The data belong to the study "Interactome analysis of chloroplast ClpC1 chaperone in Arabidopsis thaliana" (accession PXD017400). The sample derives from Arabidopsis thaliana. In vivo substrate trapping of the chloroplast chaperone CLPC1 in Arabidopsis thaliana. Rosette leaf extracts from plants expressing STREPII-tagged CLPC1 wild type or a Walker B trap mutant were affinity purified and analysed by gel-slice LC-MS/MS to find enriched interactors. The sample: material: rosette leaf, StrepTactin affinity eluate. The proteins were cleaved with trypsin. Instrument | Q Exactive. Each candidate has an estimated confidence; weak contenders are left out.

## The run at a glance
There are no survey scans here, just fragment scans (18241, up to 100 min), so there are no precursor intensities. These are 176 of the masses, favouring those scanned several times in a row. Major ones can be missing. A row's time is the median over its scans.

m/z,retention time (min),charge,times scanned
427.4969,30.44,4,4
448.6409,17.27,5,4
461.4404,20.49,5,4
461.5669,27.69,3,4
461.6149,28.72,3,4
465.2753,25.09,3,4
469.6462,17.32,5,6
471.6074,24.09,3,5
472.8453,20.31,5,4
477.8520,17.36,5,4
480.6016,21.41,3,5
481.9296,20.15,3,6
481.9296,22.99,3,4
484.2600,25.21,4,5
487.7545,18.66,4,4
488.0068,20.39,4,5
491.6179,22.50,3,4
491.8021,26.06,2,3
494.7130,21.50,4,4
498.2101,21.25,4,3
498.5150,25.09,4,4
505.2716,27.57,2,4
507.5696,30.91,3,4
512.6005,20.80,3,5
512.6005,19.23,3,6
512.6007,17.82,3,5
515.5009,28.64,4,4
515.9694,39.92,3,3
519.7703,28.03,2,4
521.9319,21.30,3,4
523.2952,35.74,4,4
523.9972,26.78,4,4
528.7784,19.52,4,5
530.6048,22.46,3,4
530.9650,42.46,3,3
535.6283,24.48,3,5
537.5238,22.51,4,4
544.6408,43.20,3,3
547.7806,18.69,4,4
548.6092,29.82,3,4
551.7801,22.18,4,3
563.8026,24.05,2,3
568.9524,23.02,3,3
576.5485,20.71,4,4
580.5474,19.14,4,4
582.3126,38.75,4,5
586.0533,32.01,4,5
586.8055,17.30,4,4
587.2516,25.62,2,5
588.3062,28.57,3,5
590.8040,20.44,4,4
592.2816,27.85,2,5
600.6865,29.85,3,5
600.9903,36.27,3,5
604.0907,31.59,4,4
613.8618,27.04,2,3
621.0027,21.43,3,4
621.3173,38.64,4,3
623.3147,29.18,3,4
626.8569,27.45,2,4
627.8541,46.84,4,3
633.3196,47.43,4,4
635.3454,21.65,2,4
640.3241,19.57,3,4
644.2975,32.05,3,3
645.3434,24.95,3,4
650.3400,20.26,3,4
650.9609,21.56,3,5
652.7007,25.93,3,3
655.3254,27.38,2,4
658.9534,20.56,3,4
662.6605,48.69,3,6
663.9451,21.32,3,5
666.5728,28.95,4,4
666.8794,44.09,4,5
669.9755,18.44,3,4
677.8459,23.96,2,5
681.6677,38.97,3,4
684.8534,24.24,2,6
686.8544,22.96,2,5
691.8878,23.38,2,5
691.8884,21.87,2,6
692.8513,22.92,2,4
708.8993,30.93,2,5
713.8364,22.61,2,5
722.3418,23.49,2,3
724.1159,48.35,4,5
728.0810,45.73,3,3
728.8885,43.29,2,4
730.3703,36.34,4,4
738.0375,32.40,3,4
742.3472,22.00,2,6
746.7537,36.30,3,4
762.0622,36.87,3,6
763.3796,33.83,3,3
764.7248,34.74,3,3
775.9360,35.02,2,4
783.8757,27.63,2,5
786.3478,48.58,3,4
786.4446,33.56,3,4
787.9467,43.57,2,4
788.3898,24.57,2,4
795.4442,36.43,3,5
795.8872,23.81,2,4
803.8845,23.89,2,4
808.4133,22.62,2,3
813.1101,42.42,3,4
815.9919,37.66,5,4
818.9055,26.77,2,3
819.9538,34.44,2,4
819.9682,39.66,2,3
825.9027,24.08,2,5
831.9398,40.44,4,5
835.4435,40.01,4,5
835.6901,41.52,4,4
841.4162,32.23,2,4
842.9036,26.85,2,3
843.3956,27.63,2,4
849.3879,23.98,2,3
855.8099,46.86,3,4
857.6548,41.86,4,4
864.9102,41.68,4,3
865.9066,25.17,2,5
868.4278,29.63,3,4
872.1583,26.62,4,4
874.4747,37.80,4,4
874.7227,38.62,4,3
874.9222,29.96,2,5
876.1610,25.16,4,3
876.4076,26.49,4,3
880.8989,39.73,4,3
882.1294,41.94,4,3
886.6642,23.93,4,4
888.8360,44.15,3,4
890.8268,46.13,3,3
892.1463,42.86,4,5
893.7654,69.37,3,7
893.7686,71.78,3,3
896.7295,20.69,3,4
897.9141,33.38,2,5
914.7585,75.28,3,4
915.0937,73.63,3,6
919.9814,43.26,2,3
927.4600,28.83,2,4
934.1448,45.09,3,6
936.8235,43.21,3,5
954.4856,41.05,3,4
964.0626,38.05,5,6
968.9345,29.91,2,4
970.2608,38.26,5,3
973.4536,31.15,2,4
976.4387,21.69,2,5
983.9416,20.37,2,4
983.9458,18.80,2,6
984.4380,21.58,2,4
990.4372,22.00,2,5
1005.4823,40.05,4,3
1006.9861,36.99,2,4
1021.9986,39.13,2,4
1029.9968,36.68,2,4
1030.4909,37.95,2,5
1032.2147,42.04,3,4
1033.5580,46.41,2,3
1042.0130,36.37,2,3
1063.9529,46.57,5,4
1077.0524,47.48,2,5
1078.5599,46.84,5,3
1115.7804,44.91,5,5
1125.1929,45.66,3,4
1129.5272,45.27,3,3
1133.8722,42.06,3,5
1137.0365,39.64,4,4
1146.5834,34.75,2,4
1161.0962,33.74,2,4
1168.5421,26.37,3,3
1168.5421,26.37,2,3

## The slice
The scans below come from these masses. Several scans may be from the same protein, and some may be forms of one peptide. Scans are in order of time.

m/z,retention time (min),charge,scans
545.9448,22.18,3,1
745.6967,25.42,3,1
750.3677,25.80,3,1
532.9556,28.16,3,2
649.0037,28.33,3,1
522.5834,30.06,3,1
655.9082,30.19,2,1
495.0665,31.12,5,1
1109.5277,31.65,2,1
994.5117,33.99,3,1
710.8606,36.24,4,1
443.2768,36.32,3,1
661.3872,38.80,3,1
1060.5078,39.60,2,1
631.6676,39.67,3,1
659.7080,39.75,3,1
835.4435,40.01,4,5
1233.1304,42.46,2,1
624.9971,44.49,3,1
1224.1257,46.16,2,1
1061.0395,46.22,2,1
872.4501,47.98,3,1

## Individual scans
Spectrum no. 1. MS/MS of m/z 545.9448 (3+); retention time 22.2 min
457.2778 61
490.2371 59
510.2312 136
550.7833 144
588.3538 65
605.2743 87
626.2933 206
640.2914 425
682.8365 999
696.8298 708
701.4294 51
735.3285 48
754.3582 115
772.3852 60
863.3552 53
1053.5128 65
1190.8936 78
Ranking:
1) RAFDDEERPYLPK 99%
Source protein: Asparagine synthetase [glutamine-hydrolyzing] 1 (ASN1, P49078)
Fragment assignments:
- b11 2+, 696.8298
- b10 2+, 640.2914
- b8 2+, 510.2312
- b5, 605.2743
- b4, 490.2371
- b7, 863.3552

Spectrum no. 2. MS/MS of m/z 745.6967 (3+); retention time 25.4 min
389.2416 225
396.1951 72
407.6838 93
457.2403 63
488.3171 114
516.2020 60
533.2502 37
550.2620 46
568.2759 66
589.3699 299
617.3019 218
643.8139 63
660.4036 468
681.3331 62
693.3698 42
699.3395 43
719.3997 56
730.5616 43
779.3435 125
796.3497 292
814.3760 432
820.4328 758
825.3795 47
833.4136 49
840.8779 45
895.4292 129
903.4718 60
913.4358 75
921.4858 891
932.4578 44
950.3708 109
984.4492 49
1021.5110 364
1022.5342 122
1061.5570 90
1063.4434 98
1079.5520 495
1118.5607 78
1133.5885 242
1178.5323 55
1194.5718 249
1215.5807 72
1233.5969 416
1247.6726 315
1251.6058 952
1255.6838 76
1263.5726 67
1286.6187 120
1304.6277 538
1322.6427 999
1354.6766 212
Ranking:
1) QVANATNDVAGDGTTC(cam)ATVLTR 99%
Source protein: Chaperonin CPN60, mitochondrial (CPN60, P29197) (or a close relative)
Fragment assignments:
- y13, 1322.6427
- y12, 1251.6058
- y8, 921.4858
- y7, 820.4328
- y13-H2O, 1304.6277
- y10, 1079.5520
- y6, 660.4036
- b8, 814.3760
- y12-H2O, 1233.5969
- y5, 589.3699
- b8-H2O, 796.3497
- y11, 1194.5718
- y12-H2O 2+, 617.3019
- b9-H2O, 895.4292
- y9, 1022.5342
- y4, 488.3171
- y10-H2O, 1061.5570
- b9, 913.4358
- b4-NH3, 396.1951
- b6-NH3, 568.2759
- b7-H2O, 681.3331
- y8-H2O, 903.4718
- b7, 699.3395

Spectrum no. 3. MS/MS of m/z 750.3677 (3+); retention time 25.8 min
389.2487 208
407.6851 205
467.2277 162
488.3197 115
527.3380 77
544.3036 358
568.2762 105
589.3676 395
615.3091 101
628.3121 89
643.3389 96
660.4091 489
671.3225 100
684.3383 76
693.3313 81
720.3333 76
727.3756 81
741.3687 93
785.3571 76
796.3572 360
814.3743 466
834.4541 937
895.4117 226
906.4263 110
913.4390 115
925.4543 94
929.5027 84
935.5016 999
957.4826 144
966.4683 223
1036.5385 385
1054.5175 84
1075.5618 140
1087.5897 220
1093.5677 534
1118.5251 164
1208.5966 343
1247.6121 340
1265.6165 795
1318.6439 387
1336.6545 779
Relative to scan 2, the neutral mass is about 14.01 Da heavier. Recurring here: scan 2's b8, b9, y4, y5 and y6. Moved by the same mass: that scan's y7 to 834.4541, y8 to 935.5016, y9 to 1036.5385, y10 to 1093.5677, y11 to 1208.5966.
Ranking:
1) QVANATNDVAGDGTTC(pam)ATVLTR 90%
Source protein: Chaperonin CPN60, mitochondrial (CPN60, P29197) (or a close relative)
Fragment assignments:
- y8, 935.5016
- y7, 834.4541
- y12, 1265.6165
- y13, 1336.6545
- y10, 1093.5677
- y6, 660.4091
- b8, 814.3743
- y5, 589.3676
- y13-H2O, 1318.6439
- y9, 1036.5385
- b8-H2O, 796.3572
- y11, 1208.5966
- y12-H2O, 1247.6121
- b10-H2O, 966.4683
- y3, 389.2487
- b5-NH3, 467.2277
- y10-H2O, 1075.5618
- b9, 913.4390
- y4, 488.3197
- b6-NH3, 568.2762

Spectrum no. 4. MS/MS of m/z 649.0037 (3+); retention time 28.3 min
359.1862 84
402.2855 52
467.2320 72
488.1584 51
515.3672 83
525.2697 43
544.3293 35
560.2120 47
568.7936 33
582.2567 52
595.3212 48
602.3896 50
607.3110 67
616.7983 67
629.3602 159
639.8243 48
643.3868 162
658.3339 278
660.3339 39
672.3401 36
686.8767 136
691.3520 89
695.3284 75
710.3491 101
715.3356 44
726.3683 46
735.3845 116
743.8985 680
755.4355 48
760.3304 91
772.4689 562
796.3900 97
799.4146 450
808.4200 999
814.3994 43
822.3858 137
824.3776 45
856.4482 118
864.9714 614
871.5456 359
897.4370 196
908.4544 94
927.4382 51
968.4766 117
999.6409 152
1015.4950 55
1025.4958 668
Ranking:
1) DTLENDEEKVGAEIVKR 99%
Source protein: Chaperonin 60 subunit beta 2, chloroplastic (CPN60B2, Q9LJE4)
Fragment assignments:
- y14 2+, 808.4200
- y13 2+, 743.8985
- y15 2+, 864.9714
- y7, 772.4689
- y14-H2O 2+, 799.4146
- y8, 871.5456
- y11 2+, 629.3602
- y9, 999.6409
- y12 2+, 686.8767
- y15-NH3 2+, 856.4482
- y13-NH3 2+, 735.3845
- y4, 515.3672
- y3, 402.2855
- y7-NH3, 755.4355

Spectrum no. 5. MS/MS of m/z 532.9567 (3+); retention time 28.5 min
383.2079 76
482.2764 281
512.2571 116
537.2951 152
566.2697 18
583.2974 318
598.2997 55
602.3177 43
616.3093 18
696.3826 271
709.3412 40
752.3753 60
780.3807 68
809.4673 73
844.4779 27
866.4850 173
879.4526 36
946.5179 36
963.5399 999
Ranking:
1) GTTVFQPGLLAEAHR 99%
Source protein: Magnesium-chelatase subunit ChlD, chloroplastic (CHLD, Q9SJE1)
Fragment assignments:
- y9, 963.5399
- y5, 583.2974
- y9 2+, 482.2764
- y6, 696.3826
- y8, 866.4850
- y10-H2O 2+, 537.2951
- y4, 512.2571
- y7, 809.4673
- y9-NH3, 946.5179
- b6-H2O, 616.3093
- y5-NH3, 566.2697

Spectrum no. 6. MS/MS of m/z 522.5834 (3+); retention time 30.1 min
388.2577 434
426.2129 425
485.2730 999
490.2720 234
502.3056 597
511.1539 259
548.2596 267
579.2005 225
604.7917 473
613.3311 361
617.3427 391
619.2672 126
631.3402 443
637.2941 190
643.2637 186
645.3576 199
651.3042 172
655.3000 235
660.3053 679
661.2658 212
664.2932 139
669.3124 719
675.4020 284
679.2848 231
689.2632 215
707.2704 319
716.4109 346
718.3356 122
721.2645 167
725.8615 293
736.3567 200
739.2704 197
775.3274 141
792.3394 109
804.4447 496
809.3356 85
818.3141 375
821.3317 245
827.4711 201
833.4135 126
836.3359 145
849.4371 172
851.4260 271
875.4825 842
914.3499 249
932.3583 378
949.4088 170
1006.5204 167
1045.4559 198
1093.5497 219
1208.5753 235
Ranking:
1) EVELEDPVENIGAK + an aluminium ion in place of three protons (+23.958 Da) (site open) 90%
Source protein: Chaperonin 60 subunit beta 2, chloroplastic (CPN60B2, Q9LJE4) (or a close relative)
Fragment assignments:
- y5-NH3, 485.2730
- y12 2+, 669.3124
- y12-H2O 2+, 660.3053
- y5, 502.3056
- y11 2+, 604.7917
- y6, 631.3402
- y4, 388.2577
- b7-H2O, 818.3141
- y6-H2O, 613.3311
- y11, 1208.5753
- y8, 827.4711
- b6, 739.2704
- b6-H2O, 721.2645
- b7, 836.3359

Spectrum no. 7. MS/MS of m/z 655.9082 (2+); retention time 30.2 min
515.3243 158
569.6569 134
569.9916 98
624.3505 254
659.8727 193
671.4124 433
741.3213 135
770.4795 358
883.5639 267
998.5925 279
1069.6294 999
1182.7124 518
Ranking:
1) KLADLVGVTLGPK 99%
Source protein: Chaperonin 60 subunit beta 2, chloroplastic (CPN60B2, Q9LJE4) (or a close relative)
Fragment assignments:
- y11, 1069.6294
- y12, 1182.7124
- y7, 671.4124
- y8, 770.4795
- y10, 998.5925
- y9, 883.5639
- y5, 515.3243

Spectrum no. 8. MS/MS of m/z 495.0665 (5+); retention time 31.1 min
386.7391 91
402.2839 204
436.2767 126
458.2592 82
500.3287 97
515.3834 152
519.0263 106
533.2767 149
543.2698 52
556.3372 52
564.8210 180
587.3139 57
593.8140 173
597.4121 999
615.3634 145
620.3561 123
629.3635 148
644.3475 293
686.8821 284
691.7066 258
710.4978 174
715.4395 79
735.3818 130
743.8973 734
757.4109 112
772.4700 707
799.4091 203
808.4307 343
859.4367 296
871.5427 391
Relative to scan 4, the neutral mass is about 526.31 Da heavier. The peaks in common include that scan's y3, y7, y8, y11 2+, y12 2+, y13 2+ and y14 2+.
Ranking:
1) VDAIKDTLENDEEKVGAEIVKR 90%
Source protein: Chaperonin 60 subunit beta 2, chloroplastic (CPN60B2, Q9LJE4)
Fragment assignments:
- y13 2+, 743.8973
- y7, 772.4700
- y8, 871.5427
- y14 2+, 808.4307
- y12 2+, 686.8821
- y18 3+, 691.7066
- y3, 402.2839
- y14-H2O 2+, 799.4091
- y11 2+, 629.3635
- y13-NH3 2+, 735.3818
- y8 2+, 436.2767
- y11-H2O 2+, 620.3561
- y9 2+, 500.3287
- y7 2+, 386.7391
- y12 3+, 458.2592
- y6, 715.4395
- y10-NH3 2+, 556.3372

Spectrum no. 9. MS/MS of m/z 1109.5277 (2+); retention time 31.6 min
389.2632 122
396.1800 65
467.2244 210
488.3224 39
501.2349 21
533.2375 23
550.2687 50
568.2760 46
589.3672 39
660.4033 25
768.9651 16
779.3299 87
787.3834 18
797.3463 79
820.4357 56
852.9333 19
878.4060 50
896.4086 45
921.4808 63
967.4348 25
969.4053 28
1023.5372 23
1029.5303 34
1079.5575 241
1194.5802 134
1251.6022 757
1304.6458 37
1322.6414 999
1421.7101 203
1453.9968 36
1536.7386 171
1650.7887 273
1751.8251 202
Against scan 2, the neutral mass is about 17.03 Da lighter. Recurring here: scan 2's y5, y6, y7, y8, y10, y11, y12 and y13. Shifted by that mass: that scan's b8 to 797.3463, b9 to 896.4086.
Ranking:
1) (pyro)-QVANATNDVAGDGTTC(cam)ATVLTR 99%
Source protein: Chaperonin CPN60, mitochondrial (CPN60, P29197) (or a close relative)
Fragment assignments:
- y13, 1322.6414
- y12, 1251.6022
- y16, 1650.7887
- y10, 1079.5575
- b5, 467.2244
- y14, 1421.7101
- y17, 1751.8251
- y15, 1536.7386
- y11, 1194.5802
- b8-H2O, 779.3299
- b8, 797.3463
- y8, 921.4808
- y7, 820.4357
- b9-H2O, 878.4060
- b6-H2O, 550.2687
- b6, 568.2760
- b9, 896.4086
- y4, 488.3224
- y5, 589.3672
- y13-H2O, 1304.6458
- b10, 967.4348
- y6, 660.4033

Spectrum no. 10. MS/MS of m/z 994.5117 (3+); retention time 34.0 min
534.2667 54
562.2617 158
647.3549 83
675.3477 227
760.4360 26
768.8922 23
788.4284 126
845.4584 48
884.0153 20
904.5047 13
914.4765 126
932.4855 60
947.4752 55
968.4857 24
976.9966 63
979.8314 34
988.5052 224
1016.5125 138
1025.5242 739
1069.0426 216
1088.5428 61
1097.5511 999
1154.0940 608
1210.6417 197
Ranking:
1) VDLSM(ox)LGTC(cam)KKVTVSKDDTVILDGAGDK 60%
2) another sequence or form 40%
Source protein: Chaperonin CPN60, mitochondrial (CPN60, P29197), if the peptide is right
Fragment assignments:
- b20 2+, 1097.5511
- b21 2+, 1154.0940
- b6, 675.3477
- parent-H2O 3+, 988.5052
- b22 2+, 1210.6417
- b5, 562.2617
- y8, 788.4284
- b20-H2O 2+, 1088.5428
- a5, 534.2667

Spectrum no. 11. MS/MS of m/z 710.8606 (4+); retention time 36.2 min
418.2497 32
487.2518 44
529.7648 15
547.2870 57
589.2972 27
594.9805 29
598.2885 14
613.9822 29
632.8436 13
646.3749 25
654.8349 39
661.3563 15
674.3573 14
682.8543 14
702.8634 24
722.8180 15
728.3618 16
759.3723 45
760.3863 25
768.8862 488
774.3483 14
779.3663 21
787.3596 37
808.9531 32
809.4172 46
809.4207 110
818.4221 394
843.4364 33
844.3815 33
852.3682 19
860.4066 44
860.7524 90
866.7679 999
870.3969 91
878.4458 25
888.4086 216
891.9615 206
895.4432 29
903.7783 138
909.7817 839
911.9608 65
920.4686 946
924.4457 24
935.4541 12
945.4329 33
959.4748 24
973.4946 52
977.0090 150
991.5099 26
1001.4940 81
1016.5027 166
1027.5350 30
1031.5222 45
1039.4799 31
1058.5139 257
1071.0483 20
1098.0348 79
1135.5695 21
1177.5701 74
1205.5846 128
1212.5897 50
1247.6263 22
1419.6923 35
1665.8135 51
Ranking:
1) LEGDRESTLGFVDLLRDDYVEKDR 99%
Source protein: Ribulose bisphosphate carboxylase large chain (rbcL, O03042)
Fragment assignments:
- y22 3+, 866.7679
- y15 2+, 920.4686
- y23 3+, 909.7817
- y12 2+, 768.8862
- y13 2+, 818.4221
- b10, 1058.5139
- b8, 888.4086
- y14 2+, 891.9615
- b18 2+, 1016.5027
- y16 2+, 977.0090
- b11, 1205.5846
- b8-H2O, 870.3969
- b9, 1001.4940
- b19 2+, 1098.0348
- y9-H2O, 1177.5701
- y15-NH3 2+, 911.9608
- y4, 547.2870
- a9, 973.4946
- y6, 809.4172
- y10 2+, 654.8349
- b7, 787.3596
- b13, 1419.6923
- y8, 1039.4799
- y17 2+, 1027.5350
- y14 3+, 594.9805
- y15 3+, 613.9822
- y7, 924.4457
- y11-NH3 2+, 702.8634
- y19 2+, 1135.5695
- y18 2+, 1071.0483
- b10 2+, 529.7648
- y9 2+, 598.2885

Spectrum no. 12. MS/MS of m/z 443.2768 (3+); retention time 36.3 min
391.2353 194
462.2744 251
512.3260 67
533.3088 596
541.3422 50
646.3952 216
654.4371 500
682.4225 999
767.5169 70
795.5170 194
Ranking:
1) IRIEGLLAAFPK 90%
Source protein: Coatomer subunit delta (At5g05010, Q93Y22)
Fragment assignments:
- b6, 682.4225
- y5, 533.3088
- a6, 654.4371
- y4, 462.2744
- y6, 646.3952
- b7, 795.5170
- y3, 391.2353
- a7, 767.5169
- b4, 512.3260

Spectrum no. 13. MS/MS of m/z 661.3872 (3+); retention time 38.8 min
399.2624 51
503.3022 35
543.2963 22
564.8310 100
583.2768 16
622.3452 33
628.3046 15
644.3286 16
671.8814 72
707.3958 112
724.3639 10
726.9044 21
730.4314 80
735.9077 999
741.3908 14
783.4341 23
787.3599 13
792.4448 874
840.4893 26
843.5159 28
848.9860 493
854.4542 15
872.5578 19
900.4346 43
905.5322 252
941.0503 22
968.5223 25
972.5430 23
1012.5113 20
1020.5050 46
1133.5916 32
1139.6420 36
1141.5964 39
Ranking:
1) TALLLGAVDREIGGIAISGR 99%
Source protein: Magnesium-chelatase subunit ChlD, chloroplastic (CHLD, Q9SJE1)
Fragment assignments:
- y15 2+, 735.9077
- y16 2+, 792.4448
- y17 2+, 848.9860
- y18 2+, 905.5322
- y14 2+, 707.3958
- y11 2+, 564.8310
- y8, 730.4314
- y13 2+, 671.8814
- b4, 399.2624
- b11, 1139.6420
- y5, 503.3022
- y12 2+, 622.3452
- y9, 843.5159
- y17-NH3 2+, 840.4893
- y10, 972.5430
- y16-H2O 2+, 783.4341
- y19 2+, 941.0503
- y15-H2O 2+, 726.9044

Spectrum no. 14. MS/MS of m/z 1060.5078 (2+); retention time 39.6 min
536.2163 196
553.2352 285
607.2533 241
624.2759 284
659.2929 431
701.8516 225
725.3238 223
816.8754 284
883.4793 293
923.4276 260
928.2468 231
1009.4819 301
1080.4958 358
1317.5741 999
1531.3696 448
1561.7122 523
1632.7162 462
Ranking:
1) FGYNAATGKYEDLMAAGIID 90%
Source protein: Chaperonin 60 subunit beta 2, chloroplastic (CPN60B2, Q9LJE4) (or a close relative)
Fragment assignments:
- b12, 1317.5741
- b14, 1561.7122
- b15, 1632.7162
- b12 2+, 659.2929
- b5, 553.2352
- b15 2+, 816.8754
- b6, 624.2759
- b6-NH3, 607.2533
- b7, 725.3238
- b5-NH3, 536.2163

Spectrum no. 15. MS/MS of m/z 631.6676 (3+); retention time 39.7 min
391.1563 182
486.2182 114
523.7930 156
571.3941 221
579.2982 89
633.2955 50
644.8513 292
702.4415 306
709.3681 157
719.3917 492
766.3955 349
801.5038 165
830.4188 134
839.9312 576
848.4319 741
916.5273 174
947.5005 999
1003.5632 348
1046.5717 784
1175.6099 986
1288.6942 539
Ranking:
1) TLFNELEVVEGMKLDR 50%
2) TLFNELEVVEGMKIDR 50%
Mass alone cannot separate the I and L versions.
Source protein: Chaperonin CPN60, mitochondrial (CPN60, P29197) (or a close relative)
Fragment assignments, taking the likeliest candidate:
- y8, 947.5005
- y10, 1175.6099
- y9, 1046.5717
- y7, 848.4319
- y14 2+, 839.9312
- y11, 1288.6942
- y6, 719.3917
- y13 2+, 766.3955
- y11 2+, 644.8513
- y12 2+, 709.3681
- y9 2+, 523.7930
- y7-H2O, 830.4188
- internal NELE, 486.2182
- y10-H2O 2+, 579.2982

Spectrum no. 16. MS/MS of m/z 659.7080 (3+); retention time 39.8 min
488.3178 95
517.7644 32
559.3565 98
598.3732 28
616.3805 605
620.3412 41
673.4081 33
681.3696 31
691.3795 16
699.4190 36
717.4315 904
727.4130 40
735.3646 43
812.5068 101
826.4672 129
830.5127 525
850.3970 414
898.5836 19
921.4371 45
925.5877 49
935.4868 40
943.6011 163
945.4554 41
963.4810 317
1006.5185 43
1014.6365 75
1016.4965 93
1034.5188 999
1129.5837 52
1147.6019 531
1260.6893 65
Ranking:
1) KSQYLDDIAILTGATVIR 99%
Source protein: Chaperonin 60 subunit beta 2, chloroplastic (CPN60B2, Q9LJE4) (or a close relative)
Fragment assignments:
- b9, 1034.5188
- y7, 717.4315
- y6, 616.3805
- b10, 1147.6019
- y8, 830.5127
- b7, 850.3970
- b8, 963.4810
- y9, 943.6011
- y8-H2O, 812.5068
- y5, 559.3565
- y4, 488.3178
- b9-H2O, 1016.4965
- y10, 1014.6365
- b11, 1260.6893
- b10-H2O, 1129.5837
- y9-H2O, 925.5877
- a9, 1006.5185
- b6, 735.3646
- b5, 620.3412
- a8, 935.4868
- y14-NH3 2+, 727.4130
- y7-H2O, 699.4190
- b9 2+, 517.7644
- b12 2+, 681.3696
- y6-H2O, 598.3732

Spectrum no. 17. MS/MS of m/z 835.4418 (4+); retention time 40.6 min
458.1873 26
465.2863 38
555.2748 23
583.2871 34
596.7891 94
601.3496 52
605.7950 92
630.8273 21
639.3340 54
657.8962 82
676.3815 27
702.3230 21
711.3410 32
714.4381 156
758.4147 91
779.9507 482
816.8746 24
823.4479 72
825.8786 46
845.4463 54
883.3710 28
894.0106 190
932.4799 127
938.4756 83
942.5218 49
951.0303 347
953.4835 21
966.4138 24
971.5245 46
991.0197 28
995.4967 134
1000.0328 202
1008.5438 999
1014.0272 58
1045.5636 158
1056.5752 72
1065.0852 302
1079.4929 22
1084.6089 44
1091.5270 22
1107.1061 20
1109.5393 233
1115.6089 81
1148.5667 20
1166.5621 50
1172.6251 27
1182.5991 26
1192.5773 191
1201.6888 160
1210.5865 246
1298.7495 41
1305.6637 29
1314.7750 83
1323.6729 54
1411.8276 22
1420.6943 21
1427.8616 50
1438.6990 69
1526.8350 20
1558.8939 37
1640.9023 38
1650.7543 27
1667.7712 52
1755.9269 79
Ranking: no peptide assigned

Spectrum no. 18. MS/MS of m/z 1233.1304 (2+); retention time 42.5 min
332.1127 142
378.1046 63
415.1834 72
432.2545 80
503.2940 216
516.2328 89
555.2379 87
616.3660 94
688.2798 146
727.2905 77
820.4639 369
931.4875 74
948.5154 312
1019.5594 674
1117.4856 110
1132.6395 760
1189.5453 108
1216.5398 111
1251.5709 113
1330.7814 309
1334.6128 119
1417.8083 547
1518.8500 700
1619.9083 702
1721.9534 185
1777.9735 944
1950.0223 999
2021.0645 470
Ranking:
1) TN(deam)DLAGDGTTTSVVLAQGFIAEGVK 95%
Source protein: Chaperonin 60 subunit beta 2, chloroplastic (CPN60B2, Q9LJE4) (or a close relative)
Fragment assignments:
- y20, 1950.0223
- y18, 1777.9735
- y11, 1132.6395
- y16, 1619.9083
- y15, 1518.8500
- y10, 1019.5594
- y14, 1417.8083
- y21, 2021.0645
- y8, 820.4639
- y9, 948.5154
- y13, 1330.7814
- b7, 688.2798
- b3, 332.1127
- b13-H2O, 1216.5398
- y6, 616.3660
- b5, 516.2328
- b6-H2O, 555.2379
- b8-H2O, 727.2905
- y9-NH3, 931.4875
- internal N(deam)DLA, 415.1834

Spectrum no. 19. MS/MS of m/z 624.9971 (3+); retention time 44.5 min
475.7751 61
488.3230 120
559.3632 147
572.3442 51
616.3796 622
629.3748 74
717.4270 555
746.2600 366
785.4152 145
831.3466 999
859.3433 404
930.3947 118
Ranking:
1) SQYLDDIAILTGATVIR with an aluminium ion in place of three protons (+23.958 Da) (unlocalised) 40%
2) another sequence or form 60%
Source protein: Chaperonin 60 subunit beta 2, chloroplastic (CPN60B2, Q9LJE4) (or a close relative), if the peptide is right
Fragment assignments:
- a7, 831.3466
- y6, 616.3796
- y7, 717.4270
- b7, 859.3433
- b6, 746.2600
- y5, 559.3632
- y4, 488.3230

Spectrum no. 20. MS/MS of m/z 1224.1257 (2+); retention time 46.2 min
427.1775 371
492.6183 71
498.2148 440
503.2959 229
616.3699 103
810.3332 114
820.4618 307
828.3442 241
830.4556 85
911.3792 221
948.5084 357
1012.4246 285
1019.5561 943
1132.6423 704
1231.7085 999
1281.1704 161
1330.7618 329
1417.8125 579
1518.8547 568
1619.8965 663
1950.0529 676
Compared with scan 18, this peptide measures about 18.01 Da lighter. The peaks in common include scan 18's y9, y10, y11, y13, y14, y15, y16 and y20. Shifted by that mass: that scan's b5 to 498.2148.
Ranking:
1) TN(-nh3)DLAGDGTTTSVVLAQGFIAEGVK 70%
2) another sequence or form 30%
Source protein: Chaperonin 60 subunit beta 2, chloroplastic (CPN60B2, Q9LJE4) (or a close relative), if the peptide is right
Fragment assignments:
- y12, 1231.7085
- y10, 1019.5561
- y11, 1132.6423
- y20, 1950.0529
- y16, 1619.8965
- y14, 1417.8125
- y15, 1518.8547
- b5, 498.2148
- b4, 427.1775
- y9, 948.5084
- y13, 1330.7618
- y8, 820.4618
- b11-H2O, 1012.4246
- b9, 828.3442
- b10-H2O, 911.3792
- b9-H2O, 810.3332
- y6, 616.3699

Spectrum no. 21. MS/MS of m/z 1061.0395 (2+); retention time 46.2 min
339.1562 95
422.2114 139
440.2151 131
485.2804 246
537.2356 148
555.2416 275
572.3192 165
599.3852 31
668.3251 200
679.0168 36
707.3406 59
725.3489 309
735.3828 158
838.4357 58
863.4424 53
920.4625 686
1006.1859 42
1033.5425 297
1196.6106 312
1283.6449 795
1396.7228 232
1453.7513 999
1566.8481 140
Ranking:
1) (pyro)-QGGLTDLGLSYIGQYSPNVR 99%
Source protein: Coronatine-insensitive protein 1 (COI1, O04197)
Fragment assignments:
- y13, 1453.7513
- y11, 1283.6449
- y8, 920.4625
- y10, 1196.6106
- b8, 725.3489
- y9, 1033.5425
- b6, 555.2416
- y4, 485.2804
- y12, 1396.7228
- b7, 668.3251
- y5, 572.3192
- y6, 735.3828
- b6-H2O, 537.2356
- y14, 1566.8481
- b5-H2O, 422.2114
- b5, 440.2151
- b8-H2O, 707.3406
- b9, 838.4357
- y7, 863.4424

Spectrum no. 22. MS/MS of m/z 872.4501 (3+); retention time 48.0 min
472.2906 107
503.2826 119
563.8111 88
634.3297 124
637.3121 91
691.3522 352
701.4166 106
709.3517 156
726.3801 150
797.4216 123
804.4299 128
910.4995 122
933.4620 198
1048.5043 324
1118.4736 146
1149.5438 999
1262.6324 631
Ranking:
1) ANLQDLAALTGGEVITDELGMNLEK 90%
Source protein: Chaperonin CPN60, mitochondrial (CPN60, P29197)
Fragment assignments:
- y10, 1149.5438
- y11, 1262.6324
- y6, 691.3522
- y9, 1048.5043
- y8, 933.4620
- b7-NH3, 709.3517
- b7, 726.3801
- y7, 804.4299
- y5, 634.3297
- b8, 797.4216
- b9, 910.4995
- y4, 503.2826

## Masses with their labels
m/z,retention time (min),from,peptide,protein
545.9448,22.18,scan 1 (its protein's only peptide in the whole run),RAFDDEERPYLPK,ASN1 (rests on one peptide)
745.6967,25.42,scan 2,QVANATNDVAGDGTTC(cam)ATVLTR,CPN60 (or a close relative)
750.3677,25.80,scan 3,QVANATNDVAGDGTTC(pam)ATVLTR,CPN60 (or a close relative)
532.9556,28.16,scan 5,GTTVFQPGLLAEAHR,CHLD
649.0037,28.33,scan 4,DTLENDEEKVGAEIVKR,CPN60B2
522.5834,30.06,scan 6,EVELEDPVENIGAK + an aluminium ion in place of three protons (+23.958 Da) (site open),CPN60B2 (or a close relative)
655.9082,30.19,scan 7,KLADLVGVTLGPK,CPN60B2 (or a close relative)
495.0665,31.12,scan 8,VDAIKDTLENDEEKVGAEIVKR,CPN60B2
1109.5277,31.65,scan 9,(pyro)-QVANATNDVAGDGTTC(cam)ATVLTR,CPN60 (or a close relative)
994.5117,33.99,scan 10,VDLSM(ox)LGTC(cam)KKVTVSKDDTVILDGAGDK (uncertain),"CPN60, if the peptide is right"
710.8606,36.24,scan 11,LEGDRESTLGFVDLLRDDYVEKDR,rbcL
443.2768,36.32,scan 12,IRIEGLLAAFPK,At5g05010
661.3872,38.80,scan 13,TALLLGAVDREIGGIAISGR,CHLD
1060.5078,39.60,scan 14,FGYNAATGKYEDLMAAGIID,CPN60B2 (or a close relative)
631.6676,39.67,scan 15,TLFNELEVVEGMKLDR (I or L uncertain),CPN60 (or a close relative)
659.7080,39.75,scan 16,KSQYLDDIAILTGATVIR,CPN60B2 (or a close relative)
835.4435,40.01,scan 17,not assigned,-
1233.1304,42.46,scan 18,TN(deam)DLAGDGTTTSVVLAQGFIAEGVK,CPN60B2 (or a close relative)
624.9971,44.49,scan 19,"SQYLDDIAILTGATVIR and an aluminium ion in place of three protons (+23.958 Da), position not fixed by the fragments (only a guess)","CPN60B2 (or a close relative), if the peptide is right"
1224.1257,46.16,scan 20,TN(-nh3)DLAGDGTTTSVVLAQGFIAEGVK (uncertain),"CPN60B2 (or a close relative), if the peptide is right"
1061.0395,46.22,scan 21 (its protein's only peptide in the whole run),(pyro)-QGGLTDLGLSYIGQYSPNVR,COI1 (rests on one peptide)
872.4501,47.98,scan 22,ANLQDLAALTGGEVITDELGMNLEK,CPN60

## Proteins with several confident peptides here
- Scans 2, 3, 9, 15 and 22: 3 peptides of Chaperonin CPN60, mitochondrial (CPN60, P29197). These scans cover residues 106-127, 212-227 and 317-341 of its 577 residues. 2 of the peptides could also come from a close relative. Scan 10 may belong here too.
- Scans 4, 6, 7, 8, 14, 16 and 18: 7 peptides of Chaperonin 60 subunit beta 2, chloroplastic (CPN60B2, Q9LJE4). These scans cover residues 73-85, 110-123, 132-156, 335-352, 476-497 and 529-548 of its 596 residues. 5 of the peptides could also come from a close relative. Scans 19 and 20 may belong here too.
- Scans 5 and 13: 2 peptides of Magnesium-chelatase subunit ChlD, chloroplastic (CHLD, Q9SJE1). These scans cover residues 96-115 and 202-216 of its 760 residues.